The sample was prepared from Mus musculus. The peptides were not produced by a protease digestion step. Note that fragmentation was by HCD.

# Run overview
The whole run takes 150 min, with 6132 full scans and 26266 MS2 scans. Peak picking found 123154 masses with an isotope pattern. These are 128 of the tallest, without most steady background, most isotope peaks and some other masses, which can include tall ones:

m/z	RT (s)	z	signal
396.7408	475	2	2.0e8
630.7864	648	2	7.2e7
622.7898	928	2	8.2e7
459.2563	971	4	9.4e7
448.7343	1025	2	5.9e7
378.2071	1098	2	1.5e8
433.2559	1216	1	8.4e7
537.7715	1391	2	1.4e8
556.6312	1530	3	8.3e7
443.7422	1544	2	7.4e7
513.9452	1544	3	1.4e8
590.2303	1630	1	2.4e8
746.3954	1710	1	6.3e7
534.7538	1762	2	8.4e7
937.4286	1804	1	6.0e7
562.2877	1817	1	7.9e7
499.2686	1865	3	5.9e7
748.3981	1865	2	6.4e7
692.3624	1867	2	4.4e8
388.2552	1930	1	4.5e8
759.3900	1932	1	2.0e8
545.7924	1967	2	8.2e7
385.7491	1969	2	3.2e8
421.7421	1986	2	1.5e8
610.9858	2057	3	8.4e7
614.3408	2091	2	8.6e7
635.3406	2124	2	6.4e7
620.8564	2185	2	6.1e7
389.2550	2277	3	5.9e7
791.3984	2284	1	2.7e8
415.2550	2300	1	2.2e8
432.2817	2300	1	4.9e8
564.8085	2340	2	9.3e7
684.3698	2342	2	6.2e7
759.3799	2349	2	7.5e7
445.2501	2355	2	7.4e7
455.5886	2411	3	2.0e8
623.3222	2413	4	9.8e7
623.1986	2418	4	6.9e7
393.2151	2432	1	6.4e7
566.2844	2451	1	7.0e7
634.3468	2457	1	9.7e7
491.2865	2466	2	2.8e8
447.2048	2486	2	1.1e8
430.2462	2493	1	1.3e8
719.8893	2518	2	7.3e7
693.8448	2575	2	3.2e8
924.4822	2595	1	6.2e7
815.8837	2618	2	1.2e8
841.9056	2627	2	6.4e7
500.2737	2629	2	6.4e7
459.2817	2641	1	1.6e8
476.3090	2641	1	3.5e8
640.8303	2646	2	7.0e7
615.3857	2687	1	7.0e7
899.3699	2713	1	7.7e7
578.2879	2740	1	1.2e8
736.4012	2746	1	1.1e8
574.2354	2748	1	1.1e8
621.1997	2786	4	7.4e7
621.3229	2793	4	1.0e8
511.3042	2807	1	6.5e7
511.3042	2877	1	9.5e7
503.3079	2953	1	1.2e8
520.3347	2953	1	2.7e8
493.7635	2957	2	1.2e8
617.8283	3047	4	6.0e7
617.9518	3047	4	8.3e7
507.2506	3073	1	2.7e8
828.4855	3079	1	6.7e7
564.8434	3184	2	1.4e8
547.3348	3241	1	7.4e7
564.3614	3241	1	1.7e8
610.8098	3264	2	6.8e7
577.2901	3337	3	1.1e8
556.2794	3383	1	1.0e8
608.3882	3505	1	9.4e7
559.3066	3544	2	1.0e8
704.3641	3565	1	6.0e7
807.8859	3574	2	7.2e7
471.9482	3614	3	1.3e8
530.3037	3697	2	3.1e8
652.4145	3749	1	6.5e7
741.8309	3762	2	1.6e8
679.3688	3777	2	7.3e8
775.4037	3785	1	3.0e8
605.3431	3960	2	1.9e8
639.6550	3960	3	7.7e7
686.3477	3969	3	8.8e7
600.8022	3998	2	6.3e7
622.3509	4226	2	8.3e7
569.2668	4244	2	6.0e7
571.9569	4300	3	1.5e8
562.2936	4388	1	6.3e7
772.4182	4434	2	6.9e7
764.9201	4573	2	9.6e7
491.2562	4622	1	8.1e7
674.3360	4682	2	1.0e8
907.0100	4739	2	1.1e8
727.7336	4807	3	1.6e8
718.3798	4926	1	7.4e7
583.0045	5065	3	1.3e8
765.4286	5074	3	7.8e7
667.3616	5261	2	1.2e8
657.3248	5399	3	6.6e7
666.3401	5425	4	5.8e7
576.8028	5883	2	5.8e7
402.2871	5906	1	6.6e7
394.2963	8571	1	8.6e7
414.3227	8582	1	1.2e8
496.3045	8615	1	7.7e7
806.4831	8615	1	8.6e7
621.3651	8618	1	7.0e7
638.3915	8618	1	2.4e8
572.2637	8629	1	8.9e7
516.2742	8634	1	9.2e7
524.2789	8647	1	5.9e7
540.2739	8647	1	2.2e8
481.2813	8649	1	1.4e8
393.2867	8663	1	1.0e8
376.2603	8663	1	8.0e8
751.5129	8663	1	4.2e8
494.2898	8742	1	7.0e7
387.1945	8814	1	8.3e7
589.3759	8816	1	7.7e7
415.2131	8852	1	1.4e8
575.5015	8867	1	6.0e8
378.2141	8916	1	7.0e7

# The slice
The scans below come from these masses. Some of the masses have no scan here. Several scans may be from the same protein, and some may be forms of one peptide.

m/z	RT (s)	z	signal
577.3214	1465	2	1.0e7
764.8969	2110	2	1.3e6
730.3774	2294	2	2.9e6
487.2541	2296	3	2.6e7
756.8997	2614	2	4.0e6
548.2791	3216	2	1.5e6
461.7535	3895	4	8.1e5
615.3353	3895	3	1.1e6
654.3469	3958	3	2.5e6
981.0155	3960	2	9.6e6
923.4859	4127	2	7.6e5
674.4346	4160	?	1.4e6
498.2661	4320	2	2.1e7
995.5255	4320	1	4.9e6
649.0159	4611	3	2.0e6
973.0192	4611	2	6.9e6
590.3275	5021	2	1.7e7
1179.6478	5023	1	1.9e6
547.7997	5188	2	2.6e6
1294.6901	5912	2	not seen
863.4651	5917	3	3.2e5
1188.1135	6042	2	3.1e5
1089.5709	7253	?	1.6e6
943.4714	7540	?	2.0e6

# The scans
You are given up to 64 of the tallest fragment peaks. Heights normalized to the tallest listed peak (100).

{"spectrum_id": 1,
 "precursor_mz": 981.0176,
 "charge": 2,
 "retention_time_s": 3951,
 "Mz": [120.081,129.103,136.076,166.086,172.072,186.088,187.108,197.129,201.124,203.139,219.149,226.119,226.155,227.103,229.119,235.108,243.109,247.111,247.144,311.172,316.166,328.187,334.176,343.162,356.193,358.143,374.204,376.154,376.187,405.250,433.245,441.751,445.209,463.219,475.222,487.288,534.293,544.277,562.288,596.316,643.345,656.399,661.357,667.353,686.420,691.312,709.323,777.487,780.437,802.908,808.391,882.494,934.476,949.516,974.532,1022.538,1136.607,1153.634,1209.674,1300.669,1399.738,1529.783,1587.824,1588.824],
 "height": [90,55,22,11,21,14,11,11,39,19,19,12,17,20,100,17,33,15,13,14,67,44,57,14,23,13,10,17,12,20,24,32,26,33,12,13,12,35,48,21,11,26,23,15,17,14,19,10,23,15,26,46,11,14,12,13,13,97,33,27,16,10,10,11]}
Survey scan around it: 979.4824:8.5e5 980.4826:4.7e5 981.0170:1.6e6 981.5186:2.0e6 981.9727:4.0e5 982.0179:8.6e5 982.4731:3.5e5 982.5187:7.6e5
Proposed sequence: VSFVEVM(+15.99)PQNQKAIGNAL
Chance of being right: 99%
From: ATP synthase peripheral stalk subunit d, mitochondrial (Atp5pd, Q9DCX2)
Fragment ions: 1153.63: y(11) | 120.08: imm. F | 316.17: b(3)-H2O | 334.18: b(3) | 562.29: b(5) | 328.19: internal VEV | 544.28: b(5)-H2O | 243.11: internal GNA | 463.22: internal SFVE | 1300.67: y(12) | 808.39: b(7) | 433.25: b(4) | 661.36: b(6) | 356.19: y(4)-H2O | 596.32: internal PQNQK | 405.25: a(4) | 203.14: y(2) | 686.42: y(7) | 376.15: internal EVM(+15.99) | 1399.74: y(13) | 667.35: internal PQNQKA | 358.14: internal EVM(+15.99)-H2O | 487.29: y(5) | 1136.61: y(11)-NH3 | 475.22: internal VEVM(+15.99) | 376.19: internal FVE | 534.29: a(5) | 643.35: b(6)-H2O | 187.11: b(2) | 1588.82: b(14) M+1 | 374.20: y(4) | 1587.82: b(14)

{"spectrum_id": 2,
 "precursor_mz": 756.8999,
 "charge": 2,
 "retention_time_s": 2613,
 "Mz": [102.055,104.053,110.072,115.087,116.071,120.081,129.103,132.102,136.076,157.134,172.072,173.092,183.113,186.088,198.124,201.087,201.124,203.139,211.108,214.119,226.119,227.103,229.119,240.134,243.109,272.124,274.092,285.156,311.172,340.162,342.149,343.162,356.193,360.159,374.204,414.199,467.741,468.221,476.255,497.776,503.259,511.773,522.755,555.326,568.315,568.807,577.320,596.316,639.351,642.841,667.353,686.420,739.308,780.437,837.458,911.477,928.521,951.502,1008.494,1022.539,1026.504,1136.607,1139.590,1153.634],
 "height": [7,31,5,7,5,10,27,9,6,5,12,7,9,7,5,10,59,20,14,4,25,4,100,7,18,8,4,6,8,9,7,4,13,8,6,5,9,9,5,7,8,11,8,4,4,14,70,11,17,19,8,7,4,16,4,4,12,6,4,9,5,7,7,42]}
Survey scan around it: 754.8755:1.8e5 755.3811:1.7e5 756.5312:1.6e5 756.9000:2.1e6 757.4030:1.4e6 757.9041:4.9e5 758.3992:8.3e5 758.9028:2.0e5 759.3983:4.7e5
Relative to scan 1, this peptide measures about 448.24 Da lighter. The peaks in common include scan 1's y(2), y(4), y(7) and y(11). Shifted by that mass: scan 1's b(7) to 360.16 (b(3) here), b(14) to 1139.59 (b(10) here).
Proposed sequence: EVMPQNQKAIGNAL
Chance of being right: 99%
From: ATP synthase peripheral stalk subunit d, mitochondrial (Atp5pd, Q9DCX2)
Fragment ions: 229.12: b(2) | 577.32: y(11)++ | 201.12: a(2) | 1153.63: y(11) | 104.05: imm. M | 226.12: internal PQ | 203.14: y(2) | 642.84: y(12)++ | 243.11: internal QN | 211.11: b(2)-H2O | 568.81: y(11)-NH3++ | 356.19: y(4)-H2O | 172.07: internal GN | 928.52: y(9) | 596.32: internal PQNQK | 340.16: internal PQN | 468.22: internal PQNQ | 132.10: y(1) | 360.16: b(3) | 667.35: internal PQNQKA | 1136.61: y(11)-NH3 | 102.06: a(1) | 186.09: internal NA | 686.42: y(7) | 342.15: b(3)-H2O | 1139.59: b(10) | 285.16: internal IGN | 374.20: y(4) | 198.12: internal PQ-CO | 1026.50: b(9) | 1008.49: b(9)-H2O

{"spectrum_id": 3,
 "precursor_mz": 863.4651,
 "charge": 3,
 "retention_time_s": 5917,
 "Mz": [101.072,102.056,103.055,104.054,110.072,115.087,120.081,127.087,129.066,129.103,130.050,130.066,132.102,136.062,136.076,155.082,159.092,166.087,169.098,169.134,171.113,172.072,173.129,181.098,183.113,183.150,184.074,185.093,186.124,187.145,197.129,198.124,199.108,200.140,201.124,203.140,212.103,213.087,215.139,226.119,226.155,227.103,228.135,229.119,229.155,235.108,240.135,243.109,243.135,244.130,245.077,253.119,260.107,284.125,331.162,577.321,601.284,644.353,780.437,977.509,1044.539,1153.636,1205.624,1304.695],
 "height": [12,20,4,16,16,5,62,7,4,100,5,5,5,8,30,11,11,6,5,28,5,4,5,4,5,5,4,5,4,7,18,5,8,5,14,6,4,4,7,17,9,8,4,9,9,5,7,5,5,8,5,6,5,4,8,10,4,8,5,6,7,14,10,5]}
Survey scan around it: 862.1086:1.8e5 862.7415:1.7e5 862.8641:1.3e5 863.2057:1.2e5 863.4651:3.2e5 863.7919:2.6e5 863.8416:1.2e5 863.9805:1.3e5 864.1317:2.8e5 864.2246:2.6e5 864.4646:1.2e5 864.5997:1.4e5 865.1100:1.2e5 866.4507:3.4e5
Relative to scan 2, this peptide measures about 1075.59 Da heavier. The peaks in common include scan 2's y(1), y(2), y(11) and y(11)++. Shifted by that mass: scan 2's b(2) to 1304.70 (b(11) here).
Proposed sequence: KTIDWVSFVEVMPQNQKAIGNAL
Chance of being right: 90%
From: ATP synthase peripheral stalk subunit d, mitochondrial (Atp5pd, Q9DCX2)
Fragment ions: 120.08: imm. F | 102.06: imm. E | 104.05: imm. M | 1153.64: y(11) | 101.07: imm. Q | 159.09: imm. W | 1205.62: b(10) | 577.32: y(11)++ | 977.51: b(8) | 203.14: y(2) | 243.11: internal GNA | 132.10: y(1) | 1304.70: b(11)

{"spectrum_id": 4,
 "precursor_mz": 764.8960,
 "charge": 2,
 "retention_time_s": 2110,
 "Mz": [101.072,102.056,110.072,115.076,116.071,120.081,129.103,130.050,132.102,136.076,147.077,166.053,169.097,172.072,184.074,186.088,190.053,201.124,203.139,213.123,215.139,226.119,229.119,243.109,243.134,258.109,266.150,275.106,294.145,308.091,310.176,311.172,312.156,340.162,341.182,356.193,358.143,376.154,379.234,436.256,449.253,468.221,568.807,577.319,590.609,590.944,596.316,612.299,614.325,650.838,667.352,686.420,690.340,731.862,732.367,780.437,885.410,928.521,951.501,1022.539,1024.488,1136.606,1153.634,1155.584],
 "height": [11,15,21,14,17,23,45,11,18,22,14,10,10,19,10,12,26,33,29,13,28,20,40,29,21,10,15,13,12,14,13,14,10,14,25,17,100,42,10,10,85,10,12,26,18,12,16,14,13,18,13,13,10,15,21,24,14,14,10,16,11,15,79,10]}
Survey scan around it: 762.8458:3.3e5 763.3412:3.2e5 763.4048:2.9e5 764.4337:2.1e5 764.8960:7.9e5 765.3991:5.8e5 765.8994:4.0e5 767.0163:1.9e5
Relative to scan 2, the neutral mass is about 15.99 Da heavier. Recurring here: scan 2's b(2), y(1), y(2), y(7), y(9), y(11) and y(11)++. Shifted by that mass, divided by the ion's charge: scan 2's b(3) to 376.15, b(10) to 1155.58, y(12)++ to 650.84.
Proposed sequence: EVM(+15.99)PQNQKAIGNAL
Chance of being right: 99%
From: ATP synthase peripheral stalk subunit d, mitochondrial (Atp5pd, Q9DCX2)
Fragment ions: 358.14: b(3)-H2O | 1153.63: y(11) | 376.15: b(3) | 229.12: b(2) | 201.12: a(2) | 203.14: y(2) | 243.11: internal GNA | 577.32: y(11)++ | 650.84: y(12)++ | 132.10: y(1) | 356.19: y(4)-H2O | 596.32: internal PQNQK | 1136.61: y(11)-NH3 | 102.06: a(1) | 928.52: y(9) | 340.16: internal PQN | 667.35: internal PQNQKA | 686.42: y(7) | 568.81: y(11)-NH3++ | 101.07: imm. Q | 1024.49: b(9)-H2O | 468.22: internal PQNQ | 690.34: b(13)-H2O++ | 312.16: b(3)-CH4SO | 1155.58: b(10)

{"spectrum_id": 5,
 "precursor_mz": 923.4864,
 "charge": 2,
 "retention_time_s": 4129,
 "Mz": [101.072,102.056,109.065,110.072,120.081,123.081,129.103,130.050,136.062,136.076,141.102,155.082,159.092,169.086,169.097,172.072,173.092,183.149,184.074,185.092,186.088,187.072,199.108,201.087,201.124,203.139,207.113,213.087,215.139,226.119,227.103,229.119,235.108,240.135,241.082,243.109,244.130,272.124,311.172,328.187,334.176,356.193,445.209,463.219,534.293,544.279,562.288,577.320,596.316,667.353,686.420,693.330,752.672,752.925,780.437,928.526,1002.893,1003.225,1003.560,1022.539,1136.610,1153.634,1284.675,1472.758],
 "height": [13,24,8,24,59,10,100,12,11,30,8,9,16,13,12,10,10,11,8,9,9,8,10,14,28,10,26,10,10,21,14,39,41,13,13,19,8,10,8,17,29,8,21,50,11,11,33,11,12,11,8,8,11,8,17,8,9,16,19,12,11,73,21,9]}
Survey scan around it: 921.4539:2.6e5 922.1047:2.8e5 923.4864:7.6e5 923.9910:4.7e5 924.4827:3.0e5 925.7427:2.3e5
Against scan 2, the neutral mass is about 333.17 Da heavier. Shared peaks include that scan's y(2), y(7), y(9), y(11) and y(11)++. Shifted by that mass: scan 2's b(2) to 562.29 (b(5) here), b(3) to 693.33 (b(6) here), b(10) to 1472.76 (b(13) here).
Proposed sequence: SFVEVMPQNQKAIGNAL
Chance of being right: 99%
From: ATP synthase peripheral stalk subunit d, mitochondrial (Atp5pd, Q9DCX2)
Fragment ions: 1153.63: y(11) | 120.08: imm. F | 463.22: b(4) | 235.11: b(2) | 562.29: b(5) | 334.18: b(3) | 207.11: a(2) | 102.06: imm. E | 445.21: b(4)-H2O | 1284.68: y(12) | 243.11: internal GNA | 328.19: internal VEV | 101.07: imm. Q | 596.32: internal PQNQK | 544.28: b(5)-H2O | 1136.61: y(11)-NH3 | 667.35: internal PQNQKA | 577.32: y(11)++ | 534.29: a(5) | 203.14: y(2) | 1472.76: b(13) | 356.19: y(4)-H2O | 928.53: y(9) | 686.42: y(7) | 693.33: b(6)

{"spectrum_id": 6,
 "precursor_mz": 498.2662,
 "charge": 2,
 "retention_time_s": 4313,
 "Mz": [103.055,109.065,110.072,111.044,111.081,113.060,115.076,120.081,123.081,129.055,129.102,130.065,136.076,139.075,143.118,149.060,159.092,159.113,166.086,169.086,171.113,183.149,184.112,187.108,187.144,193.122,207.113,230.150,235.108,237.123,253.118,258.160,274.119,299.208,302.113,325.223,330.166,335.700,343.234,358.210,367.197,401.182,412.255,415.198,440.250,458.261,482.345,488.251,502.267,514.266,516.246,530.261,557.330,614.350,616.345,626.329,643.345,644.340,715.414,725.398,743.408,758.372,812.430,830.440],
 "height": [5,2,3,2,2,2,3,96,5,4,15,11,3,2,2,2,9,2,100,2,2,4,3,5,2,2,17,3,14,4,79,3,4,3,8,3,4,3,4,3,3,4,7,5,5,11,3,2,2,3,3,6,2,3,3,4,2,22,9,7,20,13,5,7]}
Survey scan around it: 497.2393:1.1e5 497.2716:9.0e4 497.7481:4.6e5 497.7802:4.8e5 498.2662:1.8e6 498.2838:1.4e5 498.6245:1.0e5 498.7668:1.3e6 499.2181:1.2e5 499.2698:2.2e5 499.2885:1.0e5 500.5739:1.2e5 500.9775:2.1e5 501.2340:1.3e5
Proposed sequence: KTIDWVSF
Chance of being right: 99%
From: ATP synthase peripheral stalk subunit d, mitochondrial (Atp5pd, Q9DCX2)
Fragment ions: 166.09: y(1) | 120.08: imm. F | 253.12: y(2) | 644.34: b(5) | 743.41: b(6) | 235.11: y(2)-H2O | 458.26: b(4) | 159.09: imm. W | 715.41: a(6) | 302.11: internal DW | 830.44: b(7) | 725.40: b(6)-H2O | 187.11: internal VS | 440.25: b(4)-H2O | 415.20: internal IDW | 812.43: b(7)-H2O | 343.23: b(3) | 626.33: b(5)-H2O | 401.18: internal DWV | 330.17: internal TID | 274.12: internal DW-CO | 325.22: b(3)-H2O | 230.15: b(2) | 616.35: a(5) | 514.27: internal IDWV | 516.25: internal TIDW | 159.11: internal VS-CO

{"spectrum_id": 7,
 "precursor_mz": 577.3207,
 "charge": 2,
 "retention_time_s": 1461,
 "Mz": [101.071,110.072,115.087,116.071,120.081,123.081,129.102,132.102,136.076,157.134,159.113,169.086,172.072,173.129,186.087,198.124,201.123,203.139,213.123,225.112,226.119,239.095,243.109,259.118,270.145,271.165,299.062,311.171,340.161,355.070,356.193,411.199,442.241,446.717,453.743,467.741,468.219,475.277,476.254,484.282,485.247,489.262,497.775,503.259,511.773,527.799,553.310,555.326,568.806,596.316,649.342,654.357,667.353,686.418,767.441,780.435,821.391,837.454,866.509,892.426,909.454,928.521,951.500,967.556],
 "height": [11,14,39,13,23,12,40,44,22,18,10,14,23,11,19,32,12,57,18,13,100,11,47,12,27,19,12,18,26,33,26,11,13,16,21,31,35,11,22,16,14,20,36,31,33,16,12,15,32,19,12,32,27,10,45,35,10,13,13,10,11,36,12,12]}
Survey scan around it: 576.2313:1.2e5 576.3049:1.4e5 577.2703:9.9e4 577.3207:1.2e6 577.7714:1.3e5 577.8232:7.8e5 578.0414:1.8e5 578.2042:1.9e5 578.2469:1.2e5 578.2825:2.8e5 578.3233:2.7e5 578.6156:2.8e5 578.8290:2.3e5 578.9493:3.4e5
Relative to scan 2, this peptide measures about 359.16 Da lighter. The peaks in common include that scan's y(1), y(2), y(7) and y(9). Shifted by that mass: scan 2's b(9) to 667.35 (b(6) here), b(10) to 780.44 (b(7) here).
Proposed sequence: PQNQKAIGNAL
Chance of being right: 99%
From: ATP synthase peripheral stalk subunit d, mitochondrial (Atp5pd, Q9DCX2)
Fragment ions: 226.12: b(2) | 203.14: y(2) | 243.11: internal QN | 132.10: y(1) | 928.52: y(9) | 780.44: b(7) | 468.22: b(4) | 511.77: b(10)++ | 198.12: a(2) | 568.81: precursor-NH3++ | 467.74: b(9)-NH3++ | 503.26: b(10)-NH3++ | 667.35: b(6) | 340.16: b(3) | 356.19: y(4)-H2O | 172.07: internal GN | 476.25: b(9)++ | 596.32: b(5) | 186.09: internal NA | 442.24: internal NQKA | 837.45: b(8) | 951.50: b(9) | 649.34: b(6)-H2O | 101.07: imm. Q | 686.42: y(7)

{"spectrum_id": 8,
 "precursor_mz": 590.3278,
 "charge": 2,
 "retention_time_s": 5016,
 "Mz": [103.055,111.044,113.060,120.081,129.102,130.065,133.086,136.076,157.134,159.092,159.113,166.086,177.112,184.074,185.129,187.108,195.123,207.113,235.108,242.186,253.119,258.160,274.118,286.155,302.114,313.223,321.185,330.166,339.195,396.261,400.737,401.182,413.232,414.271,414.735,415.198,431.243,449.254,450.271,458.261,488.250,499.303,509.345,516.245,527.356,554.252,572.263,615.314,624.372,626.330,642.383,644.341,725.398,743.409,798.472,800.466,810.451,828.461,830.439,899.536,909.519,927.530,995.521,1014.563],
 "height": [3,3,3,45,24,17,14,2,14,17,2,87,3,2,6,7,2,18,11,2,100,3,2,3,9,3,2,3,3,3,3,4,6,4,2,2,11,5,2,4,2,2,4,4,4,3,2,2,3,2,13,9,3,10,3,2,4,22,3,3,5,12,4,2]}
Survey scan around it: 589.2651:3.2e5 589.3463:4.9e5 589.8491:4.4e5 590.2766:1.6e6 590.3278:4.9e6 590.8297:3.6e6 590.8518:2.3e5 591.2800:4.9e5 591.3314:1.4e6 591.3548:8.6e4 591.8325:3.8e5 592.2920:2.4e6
Relative to scan 6, the neutral mass is about 184.12 Da heavier. The peaks in common include scan 6's y(1) and y(2). Shifted by that mass: scan 6's b(2) to 414.27 (b(4) here), b(3) to 527.36 (b(5) here), b(4) to 642.38 (b(6) here), b(5) to 828.46 (b(7) here), b(6) to 927.53 (b(8) here).
Proposed sequence: ALKTIDWVSF
Chance of being right: 99%
From: ATP synthase peripheral stalk subunit d, mitochondrial (Atp5pd, Q9DCX2)
Fragment ions: 253.12: y(2) | 166.09: y(1) | 120.08: imm. F | 828.46: b(7) | 159.09: imm. W | 157.13: a(2) | 642.38: b(6) | 927.53: b(8) | 235.11: y(2)-H2O | 302.11: internal DW | 187.11: internal VS | 185.13: b(2) | 909.52: b(8)-H2O | 414.27: b(4) | 509.35: b(5)-H2O | 527.36: b(5) | 516.25: internal TIDW | 995.52: y(8) | 458.26: internal KTID | 810.45: b(7)-H2O | 401.18: internal DWV | 899.54: a(8) | 258.16: internal WV-CO | 330.17: internal TID | 624.37: b(6)-H2O | 396.26: b(4)-H2O | 313.22: b(3) | 286.16: internal WV | 1014.56: b(9) | 414.74: b(7)++ | 415.20: internal IDW | 159.11: internal VS-CO | 274.12: internal DW-CO | 242.19: internal LK | 800.47: a(7)

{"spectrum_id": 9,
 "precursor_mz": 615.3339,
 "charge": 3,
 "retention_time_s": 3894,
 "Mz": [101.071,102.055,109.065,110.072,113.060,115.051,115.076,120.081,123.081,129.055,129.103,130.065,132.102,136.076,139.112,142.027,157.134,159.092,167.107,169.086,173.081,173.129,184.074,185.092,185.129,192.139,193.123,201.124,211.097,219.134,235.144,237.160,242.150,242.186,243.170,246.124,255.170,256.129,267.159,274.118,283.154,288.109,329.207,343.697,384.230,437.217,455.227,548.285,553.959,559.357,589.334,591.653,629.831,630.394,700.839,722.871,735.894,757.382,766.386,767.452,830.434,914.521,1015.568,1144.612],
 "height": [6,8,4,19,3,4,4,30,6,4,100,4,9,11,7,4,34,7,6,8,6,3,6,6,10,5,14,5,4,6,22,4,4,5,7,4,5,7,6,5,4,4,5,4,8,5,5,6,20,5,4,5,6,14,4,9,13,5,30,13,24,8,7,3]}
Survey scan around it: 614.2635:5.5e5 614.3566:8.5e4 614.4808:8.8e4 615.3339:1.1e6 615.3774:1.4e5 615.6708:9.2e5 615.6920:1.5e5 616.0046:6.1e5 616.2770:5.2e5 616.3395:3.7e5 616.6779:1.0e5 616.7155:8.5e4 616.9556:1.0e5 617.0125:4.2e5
Proposed sequence: ALKSWNETFHARLASL
Chance of being right: 99%
From: ATP synthase peripheral stalk subunit d, mitochondrial (Atp5pd, Q9DCX2)
Fragment ions: 157.13: a(2) | 120.08: imm. F | 766.39: y(13)++ | 830.43: y(14)++ | 553.96: y(14)+++ | 110.07: imm. H | 630.39: y(6) | 767.45: y(7) | 185.13: b(2) | 722.87: y(12)++ | 132.10: y(1) | 384.23: y(7)++ | 914.52: y(8) | 102.06: imm. E | 159.09: imm. W | 1015.57: y(9) | 629.83: y(11)++ | 219.13: y(2) | 591.65: y(15)+++ | 274.12: internal SW | 559.36: y(5) | 201.12: y(2)-H2O | 242.19: internal LK | 757.38: y(13)-H2O++ | 246.12: internal SW-CO | 1144.61: y(10)

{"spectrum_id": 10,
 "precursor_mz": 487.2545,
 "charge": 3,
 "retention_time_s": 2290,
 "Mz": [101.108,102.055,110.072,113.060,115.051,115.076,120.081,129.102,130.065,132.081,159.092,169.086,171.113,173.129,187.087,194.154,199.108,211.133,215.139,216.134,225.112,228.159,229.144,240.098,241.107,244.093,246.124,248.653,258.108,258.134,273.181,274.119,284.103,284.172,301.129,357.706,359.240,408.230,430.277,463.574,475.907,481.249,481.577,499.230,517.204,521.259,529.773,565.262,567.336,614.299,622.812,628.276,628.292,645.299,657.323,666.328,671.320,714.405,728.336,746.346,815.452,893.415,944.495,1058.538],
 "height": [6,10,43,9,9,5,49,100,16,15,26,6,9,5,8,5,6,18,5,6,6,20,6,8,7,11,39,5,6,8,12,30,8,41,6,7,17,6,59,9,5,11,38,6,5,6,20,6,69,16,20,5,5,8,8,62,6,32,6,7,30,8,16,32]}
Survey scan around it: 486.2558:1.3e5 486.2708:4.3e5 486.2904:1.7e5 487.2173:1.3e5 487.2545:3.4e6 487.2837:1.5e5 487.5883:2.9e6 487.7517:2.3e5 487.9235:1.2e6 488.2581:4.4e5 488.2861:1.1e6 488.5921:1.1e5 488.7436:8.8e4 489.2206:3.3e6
Proposed sequence: KSWNETFHARLA
Chance of being right: 99%
From: ATP synthase peripheral stalk subunit d, mitochondrial (Atp5pd, Q9DCX2)
Fragment ions: 567.34: y(5) | 666.33: y(11)++ | 430.28: y(4) | 120.08: imm. F | 110.07: imm. H | 284.17: y(5)++ | 246.12: internal SW-CO | 481.58: precursor-NH3+++ | 714.41: y(6) | 1058.54: y(9) | 274.12: internal SW | 815.45: y(7) | 159.09: imm. W | 529.77: y(9)++ | 622.81: y(10)++ | 359.24: y(3) | 614.30: y(10)-NH3++ | 944.50: y(8) | 481.25: precursor-H2O+++ | 244.09: internal NE | 102.06: imm. E | 657.32: y(11)-H2O++ | 645.30: b(5) | 893.42: b(7) | 357.71: y(6)++ | 746.35: b(6) | 101.11: a(1) | 199.11: b(2)-NH3 | 499.23: b(4)-NH3 | 301.13: internal WN | 216.13: b(2) | 408.23: y(7)++ | 728.34: b(6)-H2O | 521.26: y(9)-NH3++ | 517.20: internal SWNE | 628.28: b(5)-NH3

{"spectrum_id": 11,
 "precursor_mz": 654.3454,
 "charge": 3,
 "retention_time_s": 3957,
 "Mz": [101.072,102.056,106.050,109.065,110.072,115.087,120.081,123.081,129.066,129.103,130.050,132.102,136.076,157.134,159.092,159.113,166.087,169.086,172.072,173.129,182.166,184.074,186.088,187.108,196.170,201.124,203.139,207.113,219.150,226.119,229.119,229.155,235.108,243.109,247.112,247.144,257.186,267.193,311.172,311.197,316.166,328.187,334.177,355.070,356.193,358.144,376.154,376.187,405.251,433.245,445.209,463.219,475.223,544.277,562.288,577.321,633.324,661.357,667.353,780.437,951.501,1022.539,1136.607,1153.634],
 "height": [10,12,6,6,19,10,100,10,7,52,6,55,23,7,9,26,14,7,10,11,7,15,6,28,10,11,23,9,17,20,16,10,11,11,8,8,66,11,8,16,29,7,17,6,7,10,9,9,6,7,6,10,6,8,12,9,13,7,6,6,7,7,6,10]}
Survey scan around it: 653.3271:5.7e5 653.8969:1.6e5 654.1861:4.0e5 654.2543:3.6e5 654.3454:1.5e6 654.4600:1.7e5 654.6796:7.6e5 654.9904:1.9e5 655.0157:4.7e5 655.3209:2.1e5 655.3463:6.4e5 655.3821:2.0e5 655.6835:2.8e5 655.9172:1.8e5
The same neutral mass as scan 1, in a different charge state and at about the same time. Recurring here: that scan's b(2), b(3), b(4), b(5), b(6), y(2) and y(11).
Proposed sequence: VSFVEVM(+15.99)PQNQKAIGNAL
Chance of being right: 90%
From: ATP synthase peripheral stalk subunit d, mitochondrial (Atp5pd, Q9DCX2)
Fragment ions: 120.08: imm. F | 132.10: y(1) | 316.17: b(3)-H2O | 187.11: b(2) | 159.11: a(2) | 203.14: y(2) | 334.18: b(3) | 562.29: b(5) | 102.06: imm. E | 243.11: internal GNA | 358.14: internal EVM(+15.99)-H2O | 101.07: imm. Q | 463.22: internal SFVE | 1153.63: y(11) | 376.15: internal EVM(+15.99) | 577.32: y(11)++ | 376.19: internal FVE | 544.28: b(5)-H2O | 433.25: b(4) | 328.19: internal VEV | 661.36: b(6) | 356.19: y(4)-H2O | 405.25: a(4) | 667.35: internal PQNQKA | 1136.61: y(11)-NH3 | 475.22: internal VEVM(+15.99)

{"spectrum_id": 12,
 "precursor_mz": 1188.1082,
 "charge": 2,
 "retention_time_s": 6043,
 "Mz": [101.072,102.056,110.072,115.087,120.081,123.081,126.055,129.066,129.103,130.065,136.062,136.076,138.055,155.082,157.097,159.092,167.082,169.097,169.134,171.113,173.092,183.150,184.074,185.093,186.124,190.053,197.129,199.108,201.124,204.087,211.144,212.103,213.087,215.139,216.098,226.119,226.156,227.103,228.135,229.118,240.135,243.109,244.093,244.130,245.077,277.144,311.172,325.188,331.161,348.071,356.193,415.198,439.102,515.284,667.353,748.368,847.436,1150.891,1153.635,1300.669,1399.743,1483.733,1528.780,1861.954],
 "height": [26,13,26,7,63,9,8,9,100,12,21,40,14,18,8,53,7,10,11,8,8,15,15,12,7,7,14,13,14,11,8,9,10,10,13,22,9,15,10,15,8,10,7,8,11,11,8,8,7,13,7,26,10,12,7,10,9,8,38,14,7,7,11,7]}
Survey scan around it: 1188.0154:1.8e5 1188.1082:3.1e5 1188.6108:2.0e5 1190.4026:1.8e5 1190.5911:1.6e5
Relative to scan 1, this peptide measures about 414.18 Da heavier. Recurring here: scan 1's y(11), y(12) and y(13). Shifted by that mass: that scan's b(3) to 748.37 (b(6) here), b(4) to 847.44 (b(7) here).
Proposed sequence: IDWVSFVEVM(+15.99)PQNQKAIGNAL
Chance of being right: 90%
From: ATP synthase peripheral stalk subunit d, mitochondrial (Atp5pd, Q9DCX2)
Fragment ions: 120.08: imm. F | 159.09: imm. W | 1153.64: y(11) | 101.07: imm. Q | 415.20: b(3) | 229.12: b(2) | 201.12: a(2) | 1300.67: y(12) | 102.06: imm. E | 1528.78: y(14) | 748.37: b(6) | 243.11: internal GNA | 847.44: b(7) | 356.19: y(4)-H2O | 1399.74: y(13) | 1861.95: y(17) | 667.35: internal PQNQKA

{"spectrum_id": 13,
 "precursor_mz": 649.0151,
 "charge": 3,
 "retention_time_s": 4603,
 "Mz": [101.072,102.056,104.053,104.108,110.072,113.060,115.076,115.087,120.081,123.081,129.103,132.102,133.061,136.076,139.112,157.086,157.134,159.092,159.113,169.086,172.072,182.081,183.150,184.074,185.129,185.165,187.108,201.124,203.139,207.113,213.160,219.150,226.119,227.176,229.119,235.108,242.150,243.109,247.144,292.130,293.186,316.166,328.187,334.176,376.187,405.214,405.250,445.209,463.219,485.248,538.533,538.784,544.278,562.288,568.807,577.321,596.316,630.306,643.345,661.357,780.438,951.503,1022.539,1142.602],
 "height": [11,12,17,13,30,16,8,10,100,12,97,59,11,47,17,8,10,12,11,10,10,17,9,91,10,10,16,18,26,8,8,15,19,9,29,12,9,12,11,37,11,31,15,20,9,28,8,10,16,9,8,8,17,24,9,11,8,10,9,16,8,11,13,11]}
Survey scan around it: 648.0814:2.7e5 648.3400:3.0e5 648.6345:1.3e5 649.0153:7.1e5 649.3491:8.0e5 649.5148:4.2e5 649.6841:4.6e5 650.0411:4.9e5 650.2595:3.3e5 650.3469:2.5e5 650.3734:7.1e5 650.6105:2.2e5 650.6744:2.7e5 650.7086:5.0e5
Relative to scan 11, the neutral mass is about 15.99 Da lighter. The peaks in common include scan 11's b(2), b(3), b(5), b(6), y(1), y(2) and y(11)++.
Proposed sequence: VSFVEVMPQNQKAIGNAL
Chance of being right: 90%
From: ATP synthase peripheral stalk subunit d, mitochondrial (Atp5pd, Q9DCX2)
Fragment ions: 120.08: imm. F | 132.10: y(1) | 316.17: b(3)-H2O | 203.14: y(2) | 562.29: b(5) | 334.18: b(3) | 544.28: b(5)-H2O | 104.05: imm. M | 463.22: internal SFVE | 187.11: b(2) | 661.36: b(6) | 328.19: internal VEV | 243.11: internal GNA | 102.06: imm. E | 159.11: a(2) | 101.07: imm. Q | 577.32: y(11)++ | 185.13: y(2)-H2O | 568.81: y(11)-NH3++ | 376.19: internal FVE | 242.15: internal AIG | 596.32: internal PQNQK

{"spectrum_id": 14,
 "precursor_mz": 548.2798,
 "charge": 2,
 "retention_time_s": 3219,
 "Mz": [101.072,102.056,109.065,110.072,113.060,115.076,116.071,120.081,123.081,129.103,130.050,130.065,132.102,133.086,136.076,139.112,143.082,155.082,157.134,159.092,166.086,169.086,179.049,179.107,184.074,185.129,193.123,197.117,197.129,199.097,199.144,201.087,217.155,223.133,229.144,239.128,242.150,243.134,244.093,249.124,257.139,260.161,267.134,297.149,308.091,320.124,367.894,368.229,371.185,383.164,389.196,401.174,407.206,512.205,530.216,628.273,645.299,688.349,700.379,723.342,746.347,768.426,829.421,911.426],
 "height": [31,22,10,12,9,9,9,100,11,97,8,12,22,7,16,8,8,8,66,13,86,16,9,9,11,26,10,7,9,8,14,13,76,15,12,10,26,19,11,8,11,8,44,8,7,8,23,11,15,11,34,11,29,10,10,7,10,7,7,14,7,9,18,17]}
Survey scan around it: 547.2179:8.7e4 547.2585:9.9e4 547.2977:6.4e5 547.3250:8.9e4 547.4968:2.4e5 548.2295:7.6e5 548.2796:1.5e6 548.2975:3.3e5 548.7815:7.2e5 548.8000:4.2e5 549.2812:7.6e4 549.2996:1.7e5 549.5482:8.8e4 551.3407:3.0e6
Compared with scan 9, this peptide measures about 748.43 Da lighter. Recurring here: scan 9's b(2). Moved by the same mass: that scan's y(8) to 166.09 (y(1) here), y(9) to 267.13 (y(2) here).
Proposed sequence: ALKSWNETF
Chance of being right: 98%
From: ATP synthase peripheral stalk subunit d, mitochondrial (Atp5pd, Q9DCX2)
Fragment ions: 120.08: imm. F | 166.09: y(1) | 157.13: a(2) | 267.13: y(2) | 185.13: b(2) | 102.06: imm. E | 829.42: b(7) | 911.43: y(7) | 159.09: imm. W | 249.12: y(2)-H2O | 700.38: b(6)

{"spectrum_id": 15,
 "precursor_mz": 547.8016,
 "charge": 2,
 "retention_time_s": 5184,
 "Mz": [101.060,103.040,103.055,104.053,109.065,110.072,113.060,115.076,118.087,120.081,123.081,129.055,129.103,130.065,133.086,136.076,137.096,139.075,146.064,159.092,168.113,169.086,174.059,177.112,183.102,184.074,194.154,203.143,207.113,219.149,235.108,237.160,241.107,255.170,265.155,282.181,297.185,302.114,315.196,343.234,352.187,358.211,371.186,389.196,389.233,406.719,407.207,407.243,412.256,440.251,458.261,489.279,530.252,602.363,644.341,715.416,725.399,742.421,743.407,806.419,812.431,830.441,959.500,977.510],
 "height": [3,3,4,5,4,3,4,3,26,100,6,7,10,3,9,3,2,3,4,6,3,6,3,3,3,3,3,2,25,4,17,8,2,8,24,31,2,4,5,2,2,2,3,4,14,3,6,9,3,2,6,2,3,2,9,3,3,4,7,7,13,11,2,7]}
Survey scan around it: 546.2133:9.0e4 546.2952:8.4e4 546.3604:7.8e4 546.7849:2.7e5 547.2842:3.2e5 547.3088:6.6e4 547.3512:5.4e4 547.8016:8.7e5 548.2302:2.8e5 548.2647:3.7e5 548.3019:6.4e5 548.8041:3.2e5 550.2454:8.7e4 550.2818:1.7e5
Relative to scan 6, this peptide measures about 99.07 Da heavier. Recurring here: that scan's b(3), b(4), b(5), b(6) and b(7). Shifted by that mass: that scan's y(1) to 265.16 (y(2) here), y(2) to 352.19 (y(3) here).
Proposed sequence: KTIDWVSFV
Chance of being right: 99%
From: ATP synthase peripheral stalk subunit d, mitochondrial (Atp5pd, Q9DCX2)
Fragment ions: 120.08: imm. F | 118.09: y(1) | 207.11: internal SF-CO | 265.16: y(2) | 235.11: internal SF | 812.43: b(7)-H2O | 830.44: b(7) | 644.34: b(5) | 743.41: b(6) | 977.51: b(8) | 159.09: imm. W | 458.26: b(4) | 407.21: b(7)-NH3++ | 302.11: internal DW | 406.72: b(7)-H2O++ | 725.40: b(6)-H2O | 715.42: a(6) | 352.19: y(3) | 959.50: b(8)-H2O | 343.23: b(3) | 440.25: b(4)-H2O

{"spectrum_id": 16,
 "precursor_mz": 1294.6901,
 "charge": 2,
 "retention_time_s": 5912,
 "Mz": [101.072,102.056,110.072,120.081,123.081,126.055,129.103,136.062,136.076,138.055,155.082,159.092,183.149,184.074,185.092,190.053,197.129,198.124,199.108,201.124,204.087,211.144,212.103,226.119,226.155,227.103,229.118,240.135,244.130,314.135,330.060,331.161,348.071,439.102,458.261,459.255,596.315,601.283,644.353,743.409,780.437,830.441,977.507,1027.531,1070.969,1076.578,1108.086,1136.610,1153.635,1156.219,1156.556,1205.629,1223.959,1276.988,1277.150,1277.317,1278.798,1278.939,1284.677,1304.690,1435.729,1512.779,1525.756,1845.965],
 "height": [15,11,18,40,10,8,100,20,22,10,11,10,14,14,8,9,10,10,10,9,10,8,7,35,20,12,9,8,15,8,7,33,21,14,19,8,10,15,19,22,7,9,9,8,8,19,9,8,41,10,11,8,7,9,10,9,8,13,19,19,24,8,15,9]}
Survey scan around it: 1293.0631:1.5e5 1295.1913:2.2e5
Same neutral mass as scan 3, in a different charge state and at about the same time. Recurring here: scan 3's b(8), b(10), b(11) and y(11).
Proposed sequence: KTIDWVSFVEVMPQNQKAIGNAL
Chance of being right: 99%
From: ATP synthase peripheral stalk subunit d, mitochondrial (Atp5pd, Q9DCX2)
Fragment ions: 1153.64: y(11) | 120.08: imm. F | 1435.73: b(12) | 743.41: b(6) | 1284.68: y(12) | 1076.58: b(9) | 458.26: b(4) | 1304.69: b(11) | 101.07: imm. Q | 102.06: imm. E | 159.09: imm. W | 596.32: internal PQNQK | 830.44: b(7) | 1108.09: b(19)++ | 977.51: b(8) | 1845.97: y(17) | 1136.61: b(20)++ | 1205.63: b(10) | 1512.78: y(14)

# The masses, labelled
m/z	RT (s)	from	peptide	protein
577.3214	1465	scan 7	PQNQKAIGNAL	Atp5pd
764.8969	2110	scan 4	EVM(+15.99)PQNQKAIGNAL	Atp5pd
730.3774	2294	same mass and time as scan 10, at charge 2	KSWNETFHARLA	Atp5pd
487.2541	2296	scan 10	KSWNETFHARLA	Atp5pd
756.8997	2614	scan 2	EVMPQNQKAIGNAL	Atp5pd
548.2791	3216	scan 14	ALKSWNETF	Atp5pd
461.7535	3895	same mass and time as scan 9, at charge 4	ALKSWNETFHARLASL	Atp5pd
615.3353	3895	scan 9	ALKSWNETFHARLASL	Atp5pd
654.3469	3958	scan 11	VSFVEVM(+15.99)PQNQKAIGNAL	Atp5pd
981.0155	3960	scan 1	VSFVEVM(+15.99)PQNQKAIGNAL	Atp5pd
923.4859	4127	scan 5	SFVEVMPQNQKAIGNAL	Atp5pd
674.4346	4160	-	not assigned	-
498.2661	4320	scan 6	KTIDWVSF	Atp5pd
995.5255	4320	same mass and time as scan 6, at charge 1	KTIDWVSF	Atp5pd
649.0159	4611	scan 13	VSFVEVMPQNQKAIGNAL	Atp5pd
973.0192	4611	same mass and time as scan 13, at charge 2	VSFVEVMPQNQKAIGNAL	Atp5pd
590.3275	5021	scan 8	ALKTIDWVSF	Atp5pd
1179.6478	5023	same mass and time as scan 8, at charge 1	ALKTIDWVSF	Atp5pd
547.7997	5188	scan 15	KTIDWVSFV	Atp5pd
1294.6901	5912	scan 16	KTIDWVSFVEVMPQNQKAIGNAL	Atp5pd
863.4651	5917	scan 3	KTIDWVSFVEVMPQNQKAIGNAL	Atp5pd
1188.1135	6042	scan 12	IDWVSFVEVM(+15.99)PQNQKAIGNAL	Atp5pd
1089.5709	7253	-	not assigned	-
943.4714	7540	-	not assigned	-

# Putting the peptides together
- Scans 1, 2, 3, 4, 5, 6, 7, 8, 9, 10, 11, 12, 13, 14, 15 and 16: 12 peptides of ATP synthase peripheral stalk subunit d, mitochondrial (Atp5pd, Q9DCX2). These scans cover residues 7-45 of its 161 residues.